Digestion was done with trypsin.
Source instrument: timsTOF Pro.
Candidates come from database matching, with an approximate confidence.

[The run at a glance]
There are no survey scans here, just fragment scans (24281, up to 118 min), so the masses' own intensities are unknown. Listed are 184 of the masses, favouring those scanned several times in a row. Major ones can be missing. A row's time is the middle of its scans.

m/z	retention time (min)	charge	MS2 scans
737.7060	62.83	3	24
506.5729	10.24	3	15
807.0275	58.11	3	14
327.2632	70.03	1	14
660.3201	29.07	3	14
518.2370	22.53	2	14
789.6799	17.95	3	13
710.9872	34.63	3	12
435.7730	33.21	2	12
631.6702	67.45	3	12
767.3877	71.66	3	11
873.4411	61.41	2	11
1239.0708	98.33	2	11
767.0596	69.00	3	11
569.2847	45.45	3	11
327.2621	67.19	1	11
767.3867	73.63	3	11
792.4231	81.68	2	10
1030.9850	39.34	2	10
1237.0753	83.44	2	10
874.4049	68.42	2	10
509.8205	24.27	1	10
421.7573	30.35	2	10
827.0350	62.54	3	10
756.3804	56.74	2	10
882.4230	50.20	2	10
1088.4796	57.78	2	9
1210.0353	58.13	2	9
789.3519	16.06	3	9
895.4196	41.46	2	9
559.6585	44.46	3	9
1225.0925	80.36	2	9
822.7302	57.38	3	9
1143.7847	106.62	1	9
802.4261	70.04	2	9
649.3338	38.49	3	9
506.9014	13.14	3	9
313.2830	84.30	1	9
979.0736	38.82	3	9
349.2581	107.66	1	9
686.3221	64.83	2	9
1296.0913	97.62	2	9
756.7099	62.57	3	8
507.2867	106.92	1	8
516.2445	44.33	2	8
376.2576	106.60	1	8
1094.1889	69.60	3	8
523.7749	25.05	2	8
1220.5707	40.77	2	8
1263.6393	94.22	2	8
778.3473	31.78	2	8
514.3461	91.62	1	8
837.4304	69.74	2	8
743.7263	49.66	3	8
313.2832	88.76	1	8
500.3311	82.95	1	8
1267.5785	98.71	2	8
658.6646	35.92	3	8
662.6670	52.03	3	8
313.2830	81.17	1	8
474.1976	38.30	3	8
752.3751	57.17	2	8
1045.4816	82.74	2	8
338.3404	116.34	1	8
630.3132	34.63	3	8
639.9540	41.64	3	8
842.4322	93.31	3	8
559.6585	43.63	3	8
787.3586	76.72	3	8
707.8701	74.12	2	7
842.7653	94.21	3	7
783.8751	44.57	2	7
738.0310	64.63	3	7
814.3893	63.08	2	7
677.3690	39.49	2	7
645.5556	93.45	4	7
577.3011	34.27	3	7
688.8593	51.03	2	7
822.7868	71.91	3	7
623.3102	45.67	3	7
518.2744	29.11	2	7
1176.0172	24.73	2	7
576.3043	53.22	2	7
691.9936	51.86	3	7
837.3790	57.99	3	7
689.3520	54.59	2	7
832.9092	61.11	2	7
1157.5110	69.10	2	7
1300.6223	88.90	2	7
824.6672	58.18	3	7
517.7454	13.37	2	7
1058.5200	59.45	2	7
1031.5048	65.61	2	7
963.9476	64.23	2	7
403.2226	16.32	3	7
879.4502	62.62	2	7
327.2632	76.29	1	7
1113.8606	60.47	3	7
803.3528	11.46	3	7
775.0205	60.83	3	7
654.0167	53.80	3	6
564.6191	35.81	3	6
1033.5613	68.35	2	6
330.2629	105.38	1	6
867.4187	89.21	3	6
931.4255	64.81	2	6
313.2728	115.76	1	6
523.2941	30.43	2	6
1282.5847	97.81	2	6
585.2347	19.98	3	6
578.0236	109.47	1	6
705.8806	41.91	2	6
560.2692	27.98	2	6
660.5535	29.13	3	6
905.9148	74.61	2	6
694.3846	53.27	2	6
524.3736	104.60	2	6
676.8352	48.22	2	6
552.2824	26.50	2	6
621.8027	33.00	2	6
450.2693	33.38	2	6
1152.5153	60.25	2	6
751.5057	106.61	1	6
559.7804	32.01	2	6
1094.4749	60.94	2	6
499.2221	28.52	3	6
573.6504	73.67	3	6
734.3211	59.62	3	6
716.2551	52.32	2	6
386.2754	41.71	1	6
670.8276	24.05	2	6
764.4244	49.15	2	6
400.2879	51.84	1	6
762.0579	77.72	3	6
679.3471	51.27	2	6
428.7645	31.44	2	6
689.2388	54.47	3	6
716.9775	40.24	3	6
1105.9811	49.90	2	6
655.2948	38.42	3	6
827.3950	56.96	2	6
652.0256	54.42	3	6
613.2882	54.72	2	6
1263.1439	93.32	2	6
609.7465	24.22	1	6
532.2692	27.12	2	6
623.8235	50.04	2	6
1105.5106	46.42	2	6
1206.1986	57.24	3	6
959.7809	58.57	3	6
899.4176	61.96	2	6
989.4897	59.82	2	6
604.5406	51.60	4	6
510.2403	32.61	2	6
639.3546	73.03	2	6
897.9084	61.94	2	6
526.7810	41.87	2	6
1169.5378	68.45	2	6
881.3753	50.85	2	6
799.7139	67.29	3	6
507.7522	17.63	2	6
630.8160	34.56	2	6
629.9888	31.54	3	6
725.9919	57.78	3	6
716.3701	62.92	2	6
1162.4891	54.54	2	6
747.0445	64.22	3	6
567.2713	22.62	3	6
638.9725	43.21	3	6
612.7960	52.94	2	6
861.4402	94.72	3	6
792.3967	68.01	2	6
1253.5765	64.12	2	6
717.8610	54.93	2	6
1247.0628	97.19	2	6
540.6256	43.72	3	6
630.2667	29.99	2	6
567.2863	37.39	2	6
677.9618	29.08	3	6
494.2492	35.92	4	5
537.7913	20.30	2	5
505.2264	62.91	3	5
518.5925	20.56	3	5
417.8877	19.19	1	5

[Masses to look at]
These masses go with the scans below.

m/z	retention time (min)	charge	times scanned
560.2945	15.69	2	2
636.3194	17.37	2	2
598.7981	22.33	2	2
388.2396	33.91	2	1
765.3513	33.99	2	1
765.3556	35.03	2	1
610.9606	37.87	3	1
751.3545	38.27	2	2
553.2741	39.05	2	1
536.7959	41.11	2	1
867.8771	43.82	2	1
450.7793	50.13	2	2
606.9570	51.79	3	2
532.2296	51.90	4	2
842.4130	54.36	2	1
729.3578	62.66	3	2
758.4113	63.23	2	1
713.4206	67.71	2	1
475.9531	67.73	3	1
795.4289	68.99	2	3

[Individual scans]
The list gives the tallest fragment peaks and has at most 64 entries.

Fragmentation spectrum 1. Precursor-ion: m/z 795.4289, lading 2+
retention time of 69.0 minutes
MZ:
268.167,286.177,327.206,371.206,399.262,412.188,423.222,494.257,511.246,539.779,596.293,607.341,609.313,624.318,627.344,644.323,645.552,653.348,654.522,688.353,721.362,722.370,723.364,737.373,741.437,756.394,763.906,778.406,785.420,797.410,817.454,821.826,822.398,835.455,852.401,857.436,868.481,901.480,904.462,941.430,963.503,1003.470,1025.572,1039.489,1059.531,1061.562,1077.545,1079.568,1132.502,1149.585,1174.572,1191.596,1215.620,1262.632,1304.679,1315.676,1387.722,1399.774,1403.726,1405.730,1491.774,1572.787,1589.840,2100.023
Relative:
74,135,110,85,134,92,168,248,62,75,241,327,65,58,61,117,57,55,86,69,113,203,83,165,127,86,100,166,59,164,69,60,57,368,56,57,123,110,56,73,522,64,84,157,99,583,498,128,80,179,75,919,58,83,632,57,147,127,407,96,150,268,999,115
ID: VSVINNQLDLAFEK (very high)
Fragment ions: b3-H2O = 268.17, b3 = 286.18, b4 = 399.26, y3 = 423.22, y4 = 494.26, y10²⁺ = 596.29, y5 = 607.34, b6 = 627.34, y11-NH3²⁺ = 644.32, y6 = 722.37, y13-NH3²⁺ = 737.37, y7-H2O = 817.45, y7 = 835.46, b8 = 868.48, y8 = 963.50, y9-H2O = 1059.53, y9 = 1077.55, b10-NH3 = 1079.57, y10-NH3 = 1174.57, y10 = 1191.60, y11 = 1304.68, y12 = 1403.73, prec = 1589.84

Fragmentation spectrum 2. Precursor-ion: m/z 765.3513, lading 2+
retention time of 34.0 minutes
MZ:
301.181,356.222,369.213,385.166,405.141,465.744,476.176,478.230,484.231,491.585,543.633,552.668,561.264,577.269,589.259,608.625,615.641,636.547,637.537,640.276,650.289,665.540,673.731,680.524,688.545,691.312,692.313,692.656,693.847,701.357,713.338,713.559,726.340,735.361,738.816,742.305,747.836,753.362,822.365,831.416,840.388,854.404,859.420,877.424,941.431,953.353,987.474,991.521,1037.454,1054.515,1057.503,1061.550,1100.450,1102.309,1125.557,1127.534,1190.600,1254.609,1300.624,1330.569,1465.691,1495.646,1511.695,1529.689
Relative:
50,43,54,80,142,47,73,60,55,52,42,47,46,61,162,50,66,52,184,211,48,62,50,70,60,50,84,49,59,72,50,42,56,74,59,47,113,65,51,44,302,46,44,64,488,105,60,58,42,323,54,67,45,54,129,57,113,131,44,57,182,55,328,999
ID: M[+15.9949]QEALTSLMQM[+31.9898]AK (low); or M[+15.9949]QEALTSLM[+31.9898]QMAK (very low)
Localization is not certain.
Fragment ions (first sequence): b3 = 405.14, b4 = 476.18, a5 = 561.26, b5 = 589.26, y5 = 640.28, b7-CH4SO = 713.34, y6 = 753.36, y7-H2O = 822.37, y7 = 840.39, y8 = 941.43, y9 = 1054.52, y10 = 1125.56, y11 = 1254.61, prec = 1529.69

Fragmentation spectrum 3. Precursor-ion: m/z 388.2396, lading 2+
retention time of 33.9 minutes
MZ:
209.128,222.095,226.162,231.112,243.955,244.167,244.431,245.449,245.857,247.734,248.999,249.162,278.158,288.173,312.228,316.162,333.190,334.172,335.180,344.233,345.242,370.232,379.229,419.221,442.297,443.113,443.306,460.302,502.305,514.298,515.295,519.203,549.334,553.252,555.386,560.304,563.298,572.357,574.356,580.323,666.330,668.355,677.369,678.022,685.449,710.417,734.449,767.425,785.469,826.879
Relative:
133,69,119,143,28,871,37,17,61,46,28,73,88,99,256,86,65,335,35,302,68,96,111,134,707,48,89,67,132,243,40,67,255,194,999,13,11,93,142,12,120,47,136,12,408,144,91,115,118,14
ID: GYLVVPK (moderate)
Fragment ions: y2 = 244.17, LVV internal = 312.23, b3-H2O = 316.16, b3 = 334.17, prec-H2O²⁺ = 379.23, y4 = 442.30, b5-H2O = 514.30, y5 = 555.39

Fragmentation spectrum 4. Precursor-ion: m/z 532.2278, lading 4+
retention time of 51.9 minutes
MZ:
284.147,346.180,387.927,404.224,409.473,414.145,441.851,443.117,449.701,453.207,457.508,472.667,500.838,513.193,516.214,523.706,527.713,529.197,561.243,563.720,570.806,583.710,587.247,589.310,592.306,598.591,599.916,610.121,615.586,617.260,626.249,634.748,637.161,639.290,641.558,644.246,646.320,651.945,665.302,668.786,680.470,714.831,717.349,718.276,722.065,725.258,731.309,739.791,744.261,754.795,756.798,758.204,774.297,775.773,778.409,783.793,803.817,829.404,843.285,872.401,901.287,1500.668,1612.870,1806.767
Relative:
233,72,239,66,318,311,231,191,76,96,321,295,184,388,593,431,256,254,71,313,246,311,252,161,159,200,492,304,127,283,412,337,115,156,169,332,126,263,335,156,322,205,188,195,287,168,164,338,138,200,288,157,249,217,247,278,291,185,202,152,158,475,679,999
ID: unknown

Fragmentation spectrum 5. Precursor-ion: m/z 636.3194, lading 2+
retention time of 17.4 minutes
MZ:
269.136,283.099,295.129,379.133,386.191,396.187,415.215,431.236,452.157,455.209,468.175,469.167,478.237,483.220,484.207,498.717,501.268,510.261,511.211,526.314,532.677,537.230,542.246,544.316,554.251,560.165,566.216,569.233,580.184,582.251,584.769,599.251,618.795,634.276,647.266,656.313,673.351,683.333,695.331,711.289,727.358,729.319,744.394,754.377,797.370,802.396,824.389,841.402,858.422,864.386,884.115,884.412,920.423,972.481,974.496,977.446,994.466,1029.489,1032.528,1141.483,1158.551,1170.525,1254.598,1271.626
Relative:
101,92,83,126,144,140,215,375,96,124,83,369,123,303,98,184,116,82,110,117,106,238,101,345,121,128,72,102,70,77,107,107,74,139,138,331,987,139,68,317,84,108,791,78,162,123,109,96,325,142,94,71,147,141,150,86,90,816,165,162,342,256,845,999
ID: LEGNNAELGAQR (very high)
Fragment ions: b4-H2O = 396.19, y4 = 431.24, y9-NH3²⁺ = 478.24, b5-NH3 = 511.21, y5 = 544.32, b6-NH3 = 582.25, y6 = 673.35, b7-NH3 = 711.29, y7-NH3 = 727.36, y7 = 744.39, b8-NH3 = 824.39, b8 = 841.40, y8 = 858.42, y9 = 972.48, y10 = 1029.49, y11 = 1158.55, prec = 1271.63

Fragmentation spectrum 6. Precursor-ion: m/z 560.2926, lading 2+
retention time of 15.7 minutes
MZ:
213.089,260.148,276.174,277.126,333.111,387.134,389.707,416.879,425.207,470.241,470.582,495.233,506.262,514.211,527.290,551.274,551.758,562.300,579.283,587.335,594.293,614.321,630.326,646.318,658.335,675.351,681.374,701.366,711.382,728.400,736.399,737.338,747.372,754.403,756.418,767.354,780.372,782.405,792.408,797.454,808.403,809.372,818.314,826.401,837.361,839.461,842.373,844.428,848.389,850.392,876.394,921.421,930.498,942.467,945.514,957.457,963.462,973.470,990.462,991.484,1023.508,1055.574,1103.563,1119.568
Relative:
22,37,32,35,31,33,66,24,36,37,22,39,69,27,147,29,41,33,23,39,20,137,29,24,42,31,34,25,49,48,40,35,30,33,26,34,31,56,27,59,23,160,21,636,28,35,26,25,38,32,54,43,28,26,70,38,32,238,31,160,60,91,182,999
ID: RLQESPDFK (very high)
Fragment ions: y4 = 506.26, b4 = 527.29, b5 = 614.32, b6 = 711.38, b7-H2O = 808.40, b7-NH3 = 809.37, b7 = 826.40, y7 = 850.39, y8 = 963.46, b8 = 973.47, prec = 1119.57

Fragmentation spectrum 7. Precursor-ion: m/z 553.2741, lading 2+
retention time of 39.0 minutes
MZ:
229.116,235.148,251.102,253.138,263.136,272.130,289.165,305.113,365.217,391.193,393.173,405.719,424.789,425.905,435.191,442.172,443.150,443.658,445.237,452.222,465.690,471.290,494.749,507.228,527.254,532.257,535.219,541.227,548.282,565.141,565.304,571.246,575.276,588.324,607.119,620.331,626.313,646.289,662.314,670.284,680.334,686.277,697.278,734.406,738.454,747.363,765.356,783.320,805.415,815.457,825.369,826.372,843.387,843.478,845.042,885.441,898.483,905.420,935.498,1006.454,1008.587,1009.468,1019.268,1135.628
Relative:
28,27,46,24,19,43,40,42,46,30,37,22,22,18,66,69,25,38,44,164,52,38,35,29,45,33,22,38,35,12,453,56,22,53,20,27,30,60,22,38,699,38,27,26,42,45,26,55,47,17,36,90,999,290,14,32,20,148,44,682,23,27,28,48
ID: VYYDLYNR (high)
Fragment ions: DL internal = 229.12, a2 = 235.15, b2 = 263.14, y2-NH3 = 272.13, y2 = 289.17, LYN internal = 391.19, y3-NH3 = 435.19, y3 = 452.22, b4 = 541.23, y4-NH3 = 548.28, y4 = 565.30, y5-H2O = 662.31, y5 = 680.33, y6-H2O = 825.37, y6-NH3 = 826.37, y6 = 843.39, y7 = 1006.45

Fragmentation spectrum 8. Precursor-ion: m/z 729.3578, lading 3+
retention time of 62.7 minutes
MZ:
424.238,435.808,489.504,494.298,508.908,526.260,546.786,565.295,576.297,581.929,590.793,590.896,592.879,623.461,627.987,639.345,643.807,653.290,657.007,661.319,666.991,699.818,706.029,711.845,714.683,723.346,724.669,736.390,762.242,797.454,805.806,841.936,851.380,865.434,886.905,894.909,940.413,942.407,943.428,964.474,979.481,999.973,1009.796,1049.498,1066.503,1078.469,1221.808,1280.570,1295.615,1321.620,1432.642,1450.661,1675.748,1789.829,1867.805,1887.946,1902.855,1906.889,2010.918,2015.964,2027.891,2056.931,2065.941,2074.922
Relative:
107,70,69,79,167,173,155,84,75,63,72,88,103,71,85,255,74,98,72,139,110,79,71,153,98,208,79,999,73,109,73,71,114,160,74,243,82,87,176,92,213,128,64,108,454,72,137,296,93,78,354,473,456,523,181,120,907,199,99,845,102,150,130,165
ID: GLLNLDEHEVSNEPLTYSR (very high)
Fragment ions: b5-NH3 = 494.30, y4 = 526.26, y5 = 639.35, b12²⁺ = 661.32, prec-H2O³⁺ = 723.35, y6 = 736.39, y7 = 865.43, y15²⁺ = 894.91, y16-NH3²⁺ = 943.43, y8 = 979.48, y17-NH3²⁺ = 999.97, y9-NH3 = 1049.50, y9 = 1066.50, b12 = 1321.62, b13-H2O = 1432.64, b13 = 1450.66, y14 = 1675.75, y16 = 1902.86, b17-H2O = 1906.89, y17 = 2015.96

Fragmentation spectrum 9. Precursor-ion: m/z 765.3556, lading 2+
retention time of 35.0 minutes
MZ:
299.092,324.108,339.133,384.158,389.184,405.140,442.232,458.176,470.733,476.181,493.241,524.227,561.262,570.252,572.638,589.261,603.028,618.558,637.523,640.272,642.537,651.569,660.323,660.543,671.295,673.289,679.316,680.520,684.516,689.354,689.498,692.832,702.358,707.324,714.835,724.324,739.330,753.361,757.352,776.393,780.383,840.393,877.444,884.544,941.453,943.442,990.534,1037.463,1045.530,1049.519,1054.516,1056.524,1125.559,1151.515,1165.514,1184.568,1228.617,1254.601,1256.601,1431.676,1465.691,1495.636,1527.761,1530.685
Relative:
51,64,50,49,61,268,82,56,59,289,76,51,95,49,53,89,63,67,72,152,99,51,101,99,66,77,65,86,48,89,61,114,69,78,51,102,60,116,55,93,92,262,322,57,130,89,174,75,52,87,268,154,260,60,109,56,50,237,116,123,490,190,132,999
ID: M[+15.9949]QEALTSLMQM[+31.9898]AK (low); or M[+15.9949]QEALTSLM[+31.9898]QMAK (very low)
Localization is not certain.
Fragment ions (first sequence): b3 = 405.14, b4-H2O = 458.18, b4 = 476.18, b5 = 589.26, y5 = 640.27, b6-NH3 = 673.29, y6 = 753.36, y7 = 840.39, y8 = 941.45, y9 = 1054.52, y10 = 1125.56, y11 = 1254.60

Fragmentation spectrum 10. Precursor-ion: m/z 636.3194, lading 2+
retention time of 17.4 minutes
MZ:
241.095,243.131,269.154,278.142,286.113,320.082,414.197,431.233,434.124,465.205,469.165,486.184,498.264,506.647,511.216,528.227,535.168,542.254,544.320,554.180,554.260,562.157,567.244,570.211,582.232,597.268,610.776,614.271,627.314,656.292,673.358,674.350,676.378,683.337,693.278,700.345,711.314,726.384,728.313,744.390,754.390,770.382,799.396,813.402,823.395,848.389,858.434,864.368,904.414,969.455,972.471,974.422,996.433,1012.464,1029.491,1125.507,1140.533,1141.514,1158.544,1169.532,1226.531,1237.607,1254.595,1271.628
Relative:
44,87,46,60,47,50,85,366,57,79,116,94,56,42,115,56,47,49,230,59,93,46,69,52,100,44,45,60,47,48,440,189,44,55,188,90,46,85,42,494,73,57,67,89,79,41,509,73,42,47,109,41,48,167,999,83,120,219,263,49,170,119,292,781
Same precursor as scan 5 and at about the same time. Shared peaks include scan 5's y4, y5, y6, y7, y8, y9, y10 and y11.
ID: LEGNNAELGAQR (very high)
Fragment ions: b2 = 243.13, GNN internal = 286.11, b4 = 414.20, y4 = 431.23, b5-NH3 = 511.22, b5 = 528.23, y5 = 544.32, prec-H2O²⁺ = 627.31, y6 = 673.36, y7-H2O = 726.38, b7 = 728.31, y7 = 744.39, b8-H2O = 823.40, y8 = 858.43, b10 = 969.46, y9 = 972.47, y10-NH3 = 1012.46, y10 = 1029.49, y11-H2O = 1140.53, y11-NH3 = 1141.51, y11 = 1158.54, prec = 1271.63

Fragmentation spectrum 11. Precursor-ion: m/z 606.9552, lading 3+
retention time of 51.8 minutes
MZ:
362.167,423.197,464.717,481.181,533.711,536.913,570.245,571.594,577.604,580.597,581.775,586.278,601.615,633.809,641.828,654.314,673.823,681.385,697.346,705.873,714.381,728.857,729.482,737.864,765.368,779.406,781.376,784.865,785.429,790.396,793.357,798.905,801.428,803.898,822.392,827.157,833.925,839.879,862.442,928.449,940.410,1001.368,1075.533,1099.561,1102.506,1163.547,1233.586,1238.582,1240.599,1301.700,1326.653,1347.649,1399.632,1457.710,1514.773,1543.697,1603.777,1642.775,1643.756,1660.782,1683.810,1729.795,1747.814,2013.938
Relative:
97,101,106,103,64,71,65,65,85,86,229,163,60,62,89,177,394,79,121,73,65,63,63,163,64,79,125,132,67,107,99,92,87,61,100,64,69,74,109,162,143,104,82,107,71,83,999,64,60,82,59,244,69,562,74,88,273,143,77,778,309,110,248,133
ID: ASGEQLASFFKTEM[+15.9949]EK (very high)
Fragment ions: y3 = 423.20, y7²⁺ = 464.72, y9²⁺ = 581.78, b6 = 586.28, y12-H2O²⁺ = 728.86, y12²⁺ = 737.86, y6 = 781.38, y14-NH3²⁺ = 822.39, y7 = 928.45, y8 = 1075.53, y10 = 1233.59, y12-NH3 = 1457.71, b14 = 1543.70, y13 = 1603.78, y14-H2O = 1642.78, y14-NH3 = 1643.76, y14 = 1660.78, y15-CH4SO = 1683.81, y15-H2O = 1729.80, y15 = 1747.81

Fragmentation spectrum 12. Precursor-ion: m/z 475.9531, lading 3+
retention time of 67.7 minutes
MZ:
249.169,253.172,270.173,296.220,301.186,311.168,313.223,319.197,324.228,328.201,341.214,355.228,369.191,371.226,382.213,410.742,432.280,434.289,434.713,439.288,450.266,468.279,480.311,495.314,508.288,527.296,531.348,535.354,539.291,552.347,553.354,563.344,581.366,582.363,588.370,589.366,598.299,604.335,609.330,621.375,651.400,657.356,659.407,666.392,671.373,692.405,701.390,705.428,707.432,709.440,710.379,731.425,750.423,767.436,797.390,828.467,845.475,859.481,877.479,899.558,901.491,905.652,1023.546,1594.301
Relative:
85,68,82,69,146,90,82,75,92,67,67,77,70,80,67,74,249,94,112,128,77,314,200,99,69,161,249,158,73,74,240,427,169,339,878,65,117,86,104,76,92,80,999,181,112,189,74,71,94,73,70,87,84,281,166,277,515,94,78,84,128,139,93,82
ID: EKLPLWAGVLATK (very high)
Fragment ions: y3-H2O = 301.19, y3 = 319.20, LPL internal = 324.23, AGVL internal = 341.21, b3 = 371.23, b7-H2O²⁺ = 410.74, y4 = 432.28, b4-H2O = 450.27, b4 = 468.28, y5 = 531.35, b5 = 581.37, y6 = 588.37, y7 = 659.41, b6-NH3 = 750.42, b6 = 767.44, y8-NH3 = 828.47, y8 = 845.48, b8-H2O = 877.48

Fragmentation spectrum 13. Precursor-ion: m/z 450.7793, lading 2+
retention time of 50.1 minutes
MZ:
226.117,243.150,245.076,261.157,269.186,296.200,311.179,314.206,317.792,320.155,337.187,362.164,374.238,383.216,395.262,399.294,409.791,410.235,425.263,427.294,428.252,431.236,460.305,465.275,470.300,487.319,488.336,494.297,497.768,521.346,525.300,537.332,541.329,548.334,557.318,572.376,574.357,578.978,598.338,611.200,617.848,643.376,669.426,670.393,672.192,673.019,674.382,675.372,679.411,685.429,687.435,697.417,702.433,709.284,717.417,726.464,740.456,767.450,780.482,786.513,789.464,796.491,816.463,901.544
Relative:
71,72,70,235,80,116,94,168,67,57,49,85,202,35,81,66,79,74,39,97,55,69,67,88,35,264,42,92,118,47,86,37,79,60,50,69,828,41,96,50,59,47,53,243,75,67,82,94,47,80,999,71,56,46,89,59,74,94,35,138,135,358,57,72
ID: NVLSILNK (very high)
Fragment ions: y2 = 261.16, LSI internal = 314.21, y3 = 374.24, LSIL internal = 427.29, SILN internal = 428.25, y4-NH3 = 470.30, y4 = 487.32, y5 = 574.36, y6-H2O = 669.43, y6 = 687.44, y7 = 786.51

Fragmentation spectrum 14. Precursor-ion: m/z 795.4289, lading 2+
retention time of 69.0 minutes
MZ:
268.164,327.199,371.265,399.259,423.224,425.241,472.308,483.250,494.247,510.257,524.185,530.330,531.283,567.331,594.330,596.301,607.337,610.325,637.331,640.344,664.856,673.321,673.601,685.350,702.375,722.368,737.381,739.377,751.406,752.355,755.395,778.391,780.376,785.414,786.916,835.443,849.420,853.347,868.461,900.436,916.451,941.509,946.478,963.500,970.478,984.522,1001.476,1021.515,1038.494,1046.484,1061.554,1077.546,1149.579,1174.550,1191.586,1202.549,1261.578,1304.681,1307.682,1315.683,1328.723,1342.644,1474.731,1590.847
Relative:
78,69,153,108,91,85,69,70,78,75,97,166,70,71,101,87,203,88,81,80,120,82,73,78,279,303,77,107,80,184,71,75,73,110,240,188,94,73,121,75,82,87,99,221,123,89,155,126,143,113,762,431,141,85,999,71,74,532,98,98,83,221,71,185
The same precursor as scan 1 and at about the same time. Recurring here: scan 1's y5, y6, y7, y8, y9, y10, y10²⁺ and y11.
ID: VSVINNQLDLAFEK (very high)
Fragment ions: b3-H2O = 268.16, VIN internal = 327.20, a4 = 371.27, b4 = 399.26, y3 = 423.22, y4 = 494.25, y10²⁺ = 596.30, y5 = 607.34, b6-NH3 = 610.33, y12²⁺ = 702.38, y6 = 722.37, b7-H2O = 737.38, b7 = 755.40, prec-NH3²⁺ = 786.92, y7 = 835.44, y8-NH3 = 946.48, y8 = 963.50, y9 = 1077.55, y10-NH3 = 1174.55, y10 = 1191.59, y11 = 1304.68

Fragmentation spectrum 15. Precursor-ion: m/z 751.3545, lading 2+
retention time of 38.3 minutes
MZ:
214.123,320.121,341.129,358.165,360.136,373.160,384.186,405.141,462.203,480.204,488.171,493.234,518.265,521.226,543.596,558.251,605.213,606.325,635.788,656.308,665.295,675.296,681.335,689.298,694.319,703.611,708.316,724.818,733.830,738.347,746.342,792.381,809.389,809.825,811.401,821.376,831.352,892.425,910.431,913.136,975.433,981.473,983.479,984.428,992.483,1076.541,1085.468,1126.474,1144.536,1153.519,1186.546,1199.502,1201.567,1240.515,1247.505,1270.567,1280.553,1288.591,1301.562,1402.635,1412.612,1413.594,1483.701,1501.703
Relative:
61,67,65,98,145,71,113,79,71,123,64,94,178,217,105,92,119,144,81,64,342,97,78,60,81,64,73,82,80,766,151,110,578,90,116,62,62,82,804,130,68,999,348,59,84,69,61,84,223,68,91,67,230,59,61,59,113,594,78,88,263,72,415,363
ID: VNSGYATAGYWQGK (very high)
Fragment ions: b4 = 358.17, a5 = 493.23, y4 = 518.27, b5 = 521.23, y12-H2O²⁺ = 635.79, b7-H2O = 675.30, y5 = 681.34, y6 = 738.35, b8-H2O = 746.34, y7-NH3 = 792.38, y7 = 809.39, b9 = 821.38, y8-H2O = 892.43, y8 = 910.43, y9 = 981.47, b10 = 984.43, y10 = 1144.54, y11 = 1201.57, y12-H2O = 1270.57, b12-H2O = 1280.55, y12 = 1288.59, y13 = 1402.64, prec = 1501.70

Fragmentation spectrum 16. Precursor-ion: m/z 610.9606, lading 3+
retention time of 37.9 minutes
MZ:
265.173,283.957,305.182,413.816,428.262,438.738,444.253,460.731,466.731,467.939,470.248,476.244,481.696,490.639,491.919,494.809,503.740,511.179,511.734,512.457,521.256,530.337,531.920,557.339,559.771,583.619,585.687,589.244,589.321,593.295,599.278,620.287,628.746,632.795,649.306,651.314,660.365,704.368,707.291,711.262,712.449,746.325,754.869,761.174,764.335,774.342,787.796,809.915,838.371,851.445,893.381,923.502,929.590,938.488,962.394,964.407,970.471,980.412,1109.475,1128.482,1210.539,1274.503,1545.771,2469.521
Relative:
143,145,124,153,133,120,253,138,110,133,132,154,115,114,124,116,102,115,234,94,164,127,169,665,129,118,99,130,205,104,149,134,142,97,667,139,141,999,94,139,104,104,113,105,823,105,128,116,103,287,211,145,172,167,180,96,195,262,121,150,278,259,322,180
ID: RSSLIM[+15.9949]FSEDGASETGK (high)
Fragment ions: y3 = 305.18, b4 = 444.25, b8-H2O²⁺ = 460.73, y5 = 521.26, b5 = 557.34, b11²⁺ = 620.29, y7 = 649.31, b6 = 704.37, y8-H2O = 746.33, y8 = 764.34, b7 = 851.45, y9 = 893.38, b8 = 938.49, y10-H2O = 962.39, y10 = 980.41, y11-H2O = 1109.48, y12 = 1274.50

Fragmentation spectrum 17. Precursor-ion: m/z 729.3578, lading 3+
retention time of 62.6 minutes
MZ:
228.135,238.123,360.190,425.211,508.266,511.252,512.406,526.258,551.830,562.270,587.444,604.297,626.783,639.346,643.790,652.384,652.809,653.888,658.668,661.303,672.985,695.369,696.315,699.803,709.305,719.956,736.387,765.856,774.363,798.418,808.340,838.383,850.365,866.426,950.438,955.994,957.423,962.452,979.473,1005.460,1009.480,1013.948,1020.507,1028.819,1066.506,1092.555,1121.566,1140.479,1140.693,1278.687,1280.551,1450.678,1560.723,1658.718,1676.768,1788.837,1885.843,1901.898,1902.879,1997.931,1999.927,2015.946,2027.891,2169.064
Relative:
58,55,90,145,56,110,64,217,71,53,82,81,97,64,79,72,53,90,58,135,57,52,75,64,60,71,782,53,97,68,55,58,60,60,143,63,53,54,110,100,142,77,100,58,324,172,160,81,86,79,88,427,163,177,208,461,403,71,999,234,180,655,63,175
The same precursor as scan 8 and at about the same time. Recurring here: that scan's b13, y4, y5, y6, y8, y9, y16 and y17.
ID: GLLNLDEHEVSNEPLTYSR (very high)
Fragment ions: LN internal = 228.14, y6-NH3²⁺ = 360.19, y3 = 425.21, b9²⁺ = 511.25, y4 = 526.26, b11²⁺ = 604.30, y5 = 639.35, b12-NH3²⁺ = 652.81, y6 = 736.39, b14-NH3²⁺ = 765.86, b14²⁺ = 774.36, y14²⁺ = 838.38, y8-NH3 = 962.45, y8 = 979.47, y9 = 1066.51, b13 = 1450.68, y13 = 1560.72, y14-NH3 = 1658.72, y15 = 1788.84, y16-NH3 = 1885.84, y16 = 1902.88, y17-H2O = 1997.93, y17 = 2015.95

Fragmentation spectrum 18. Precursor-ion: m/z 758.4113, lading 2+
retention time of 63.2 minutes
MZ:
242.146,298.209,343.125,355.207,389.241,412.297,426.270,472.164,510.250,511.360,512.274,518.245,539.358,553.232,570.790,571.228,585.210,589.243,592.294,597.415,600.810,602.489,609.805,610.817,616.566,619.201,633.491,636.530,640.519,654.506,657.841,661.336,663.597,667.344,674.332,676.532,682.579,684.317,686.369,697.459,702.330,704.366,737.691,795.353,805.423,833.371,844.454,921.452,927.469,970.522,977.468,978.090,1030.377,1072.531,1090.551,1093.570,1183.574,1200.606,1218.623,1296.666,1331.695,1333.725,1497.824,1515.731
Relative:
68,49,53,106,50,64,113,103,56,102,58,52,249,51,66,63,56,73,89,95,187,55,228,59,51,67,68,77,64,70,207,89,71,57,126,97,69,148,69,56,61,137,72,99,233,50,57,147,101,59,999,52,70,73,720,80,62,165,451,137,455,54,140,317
ID: ALLQIGDTDTVIEK (very high)
Fragment ions: LQ internal = 242.15, b3 = 298.21, y3 = 389.24, b4 = 426.27, b5 = 539.36, y11-H2O²⁺ = 600.81, y11²⁺ = 609.81, y12-NH3²⁺ = 657.84, y6-H2O = 686.37, y6 = 704.37, y7 = 805.42, b9 = 927.47, y9 = 977.47, y10-H2O = 1072.53, y10 = 1090.55, y11-H2O = 1200.61, y11 = 1218.62, y12 = 1331.70

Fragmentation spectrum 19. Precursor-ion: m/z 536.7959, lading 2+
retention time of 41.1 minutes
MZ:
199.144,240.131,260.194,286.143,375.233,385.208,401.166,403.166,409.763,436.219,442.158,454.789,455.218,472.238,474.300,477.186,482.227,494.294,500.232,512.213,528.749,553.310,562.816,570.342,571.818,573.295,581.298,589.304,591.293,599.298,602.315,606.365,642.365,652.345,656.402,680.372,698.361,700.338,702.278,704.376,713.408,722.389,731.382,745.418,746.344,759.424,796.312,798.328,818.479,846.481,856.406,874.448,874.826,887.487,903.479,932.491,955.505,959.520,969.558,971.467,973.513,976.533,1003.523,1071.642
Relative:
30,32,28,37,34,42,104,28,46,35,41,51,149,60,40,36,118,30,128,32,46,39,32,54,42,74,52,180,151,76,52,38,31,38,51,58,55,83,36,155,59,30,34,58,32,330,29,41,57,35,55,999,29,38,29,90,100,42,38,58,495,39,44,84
ID: VVDGLDVVEK (very high)
Fragment ions: b2 = 199.14, VDGL internal = 385.21, DGLD internal = 401.17, y4 = 474.30, b6-H2O = 581.30, b6 = 599.30, b7-H2O = 680.37, b7 = 698.36, y7 = 759.42, y8 = 874.45, y9-H2O = 955.51, y9 = 973.51
Probably mixed in: AADIISDEIK/2 at m/z 537.79, with y2 = 260.19, y5 = 591.29, y6 = 704.38, y8 = 932.49, y9 = 1003.52

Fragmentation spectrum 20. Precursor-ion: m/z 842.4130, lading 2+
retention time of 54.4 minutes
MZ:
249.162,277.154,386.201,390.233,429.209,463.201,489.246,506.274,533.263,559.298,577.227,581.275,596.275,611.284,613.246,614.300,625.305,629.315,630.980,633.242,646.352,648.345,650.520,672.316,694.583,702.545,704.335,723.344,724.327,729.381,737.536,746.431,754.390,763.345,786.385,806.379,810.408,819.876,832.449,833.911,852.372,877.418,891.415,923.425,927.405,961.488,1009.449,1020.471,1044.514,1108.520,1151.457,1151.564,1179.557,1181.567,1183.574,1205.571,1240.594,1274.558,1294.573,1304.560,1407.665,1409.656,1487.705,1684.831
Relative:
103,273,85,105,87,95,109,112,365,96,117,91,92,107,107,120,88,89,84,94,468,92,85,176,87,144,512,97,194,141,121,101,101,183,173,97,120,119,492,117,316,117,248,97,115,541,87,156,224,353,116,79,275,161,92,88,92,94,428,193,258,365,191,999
ID: LYLDAM[+15.9949]ESVLSNNAK (very high)
Fragment ions: a2 = 249.16, b2 = 277.15, b3 = 390.23, y4-NH3 = 429.21, y5 = 533.26, y11-H2O²⁺ = 581.28, y6-NH3 = 629.32, y6 = 646.35, y13²⁺ = 704.34, b6 = 723.34, prec-CH4SO²⁺ = 810.41, y8 = 832.45, prec-NH3²⁺ = 833.91, b7 = 852.37, y9 = 961.49, b9-H2O = 1020.47, y10 = 1108.52, b10 = 1151.56, y11 = 1179.56, y12 = 1294.57, y13 = 1407.67

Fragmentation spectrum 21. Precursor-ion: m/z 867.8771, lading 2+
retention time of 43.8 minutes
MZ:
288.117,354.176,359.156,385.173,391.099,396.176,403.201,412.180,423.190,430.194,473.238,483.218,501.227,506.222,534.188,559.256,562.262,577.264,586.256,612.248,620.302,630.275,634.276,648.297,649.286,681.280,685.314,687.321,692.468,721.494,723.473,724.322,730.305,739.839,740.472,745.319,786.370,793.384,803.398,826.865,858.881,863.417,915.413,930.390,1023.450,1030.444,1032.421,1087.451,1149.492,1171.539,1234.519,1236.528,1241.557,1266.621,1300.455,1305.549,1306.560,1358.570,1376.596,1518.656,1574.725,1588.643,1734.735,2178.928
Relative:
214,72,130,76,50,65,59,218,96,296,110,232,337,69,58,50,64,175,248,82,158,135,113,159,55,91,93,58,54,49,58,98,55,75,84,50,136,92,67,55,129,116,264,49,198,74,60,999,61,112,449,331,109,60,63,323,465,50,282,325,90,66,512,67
ID: SEAAAAFGDETVYM[+15.9949]EK (very high)
Fragment ions: b3 = 288.12, b4 = 359.16, b5-H2O = 412.18, y3 = 423.19, b5 = 430.19, b6-H2O = 483.22, b6 = 501.23, y4 = 586.26, a7 = 620.30, b7 = 648.30, y5 = 685.31, b8-H2O = 687.32, y13²⁺ = 724.32, y6 = 786.37, prec-H2O²⁺ = 858.88, y7 = 915.41, y8 = 1030.44, b11-H2O = 1032.42, y9 = 1087.45, b12 = 1149.49, y10 = 1234.52, y11-CH4SO = 1241.56, y11 = 1305.55, y11 iso1 = 1306.56, y12-H2O = 1358.57, y12 = 1376.60, y14 = 1518.66, b15 = 1588.64

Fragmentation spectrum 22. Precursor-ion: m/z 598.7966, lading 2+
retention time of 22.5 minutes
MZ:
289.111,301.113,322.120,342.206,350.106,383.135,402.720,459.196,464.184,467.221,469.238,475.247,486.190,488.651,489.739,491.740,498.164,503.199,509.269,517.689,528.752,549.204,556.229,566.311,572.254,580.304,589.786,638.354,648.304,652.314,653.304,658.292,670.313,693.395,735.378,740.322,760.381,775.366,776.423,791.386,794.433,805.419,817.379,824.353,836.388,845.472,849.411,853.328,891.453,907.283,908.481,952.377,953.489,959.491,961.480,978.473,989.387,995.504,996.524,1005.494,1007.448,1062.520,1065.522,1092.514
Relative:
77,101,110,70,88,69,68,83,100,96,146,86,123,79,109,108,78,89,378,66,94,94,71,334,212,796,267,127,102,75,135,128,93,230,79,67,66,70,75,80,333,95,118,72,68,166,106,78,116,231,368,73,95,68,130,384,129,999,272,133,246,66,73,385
ID: NSSNTIASFQK (very high)
Fragment ions: b3 = 289.11, b5-H2O = 486.19, y9-NH3²⁺ = 489.74, y4 = 509.27, y5 = 580.30, prec-H2O²⁺ = 589.79, b7-H2O = 670.31, y6 = 693.40, b8 = 775.37, y7-H2O = 776.42, y7 = 794.43, y8-NH3 = 891.45, y8 = 908.48, y9-NH3 = 978.47, y9 = 995.50, y10-NH3 = 1065.52

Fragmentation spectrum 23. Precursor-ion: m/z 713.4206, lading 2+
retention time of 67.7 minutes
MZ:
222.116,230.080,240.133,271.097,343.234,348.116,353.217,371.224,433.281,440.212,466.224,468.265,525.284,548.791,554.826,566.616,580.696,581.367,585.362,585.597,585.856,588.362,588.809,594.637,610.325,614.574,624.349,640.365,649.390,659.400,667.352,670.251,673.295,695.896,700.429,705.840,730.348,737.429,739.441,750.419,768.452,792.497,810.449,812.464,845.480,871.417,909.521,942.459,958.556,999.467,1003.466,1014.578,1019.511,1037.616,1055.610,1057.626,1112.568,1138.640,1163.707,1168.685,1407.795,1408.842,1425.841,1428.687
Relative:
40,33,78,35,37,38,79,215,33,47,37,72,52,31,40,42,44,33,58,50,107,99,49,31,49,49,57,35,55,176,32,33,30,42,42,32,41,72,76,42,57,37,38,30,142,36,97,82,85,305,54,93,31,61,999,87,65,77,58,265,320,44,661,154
The same neutral mass as scan 12, at another charge and at about the same time. Recurring here: scan 12's b3, y6, y7 and y8.
ID: EKLPLWAGVLATK (very high)
Fragment ions: b2-H2O = 240.13, a3 = 343.23, b3-H2O = 353.22, b3 = 371.22, y6 = 588.36, b12²⁺ = 640.37, y7 = 659.40, y8 = 845.48, y9 = 958.56, y10 = 1055.61, y11 = 1168.69

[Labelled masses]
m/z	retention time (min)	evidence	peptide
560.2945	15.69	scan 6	RLQESPDFK
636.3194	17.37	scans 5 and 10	LEGNNAELGAQR
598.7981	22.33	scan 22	NSSNTIASFQK
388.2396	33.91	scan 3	GYLVVPK (uncertain)
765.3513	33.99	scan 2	M[+15.9949]QEALTSLMQM[+31.9898]AK (site uncertain)
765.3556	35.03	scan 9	M[+15.9949]QEALTSLMQM[+31.9898]AK (site uncertain)
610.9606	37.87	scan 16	RSSLIM[+15.9949]FSEDGASETGK
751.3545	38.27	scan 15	VNSGYATAGYWQGK
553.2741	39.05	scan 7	VYYDLYNR
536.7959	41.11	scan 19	VVDGLDVVEK
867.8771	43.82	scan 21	SEAAAAFGDETVYM[+15.9949]EK
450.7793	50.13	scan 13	NVLSILNK
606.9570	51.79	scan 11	ASGEQLASFFKTEM[+15.9949]EK
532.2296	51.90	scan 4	unknown
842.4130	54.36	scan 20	LYLDAM[+15.9949]ESVLSNNAK
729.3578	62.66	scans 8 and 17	GLLNLDEHEVSNEPLTYSR
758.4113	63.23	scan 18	ALLQIGDTDTVIEK
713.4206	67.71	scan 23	EKLPLWAGVLATK
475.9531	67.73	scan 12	EKLPLWAGVLATK
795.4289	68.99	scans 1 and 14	VSVINNQLDLAFEK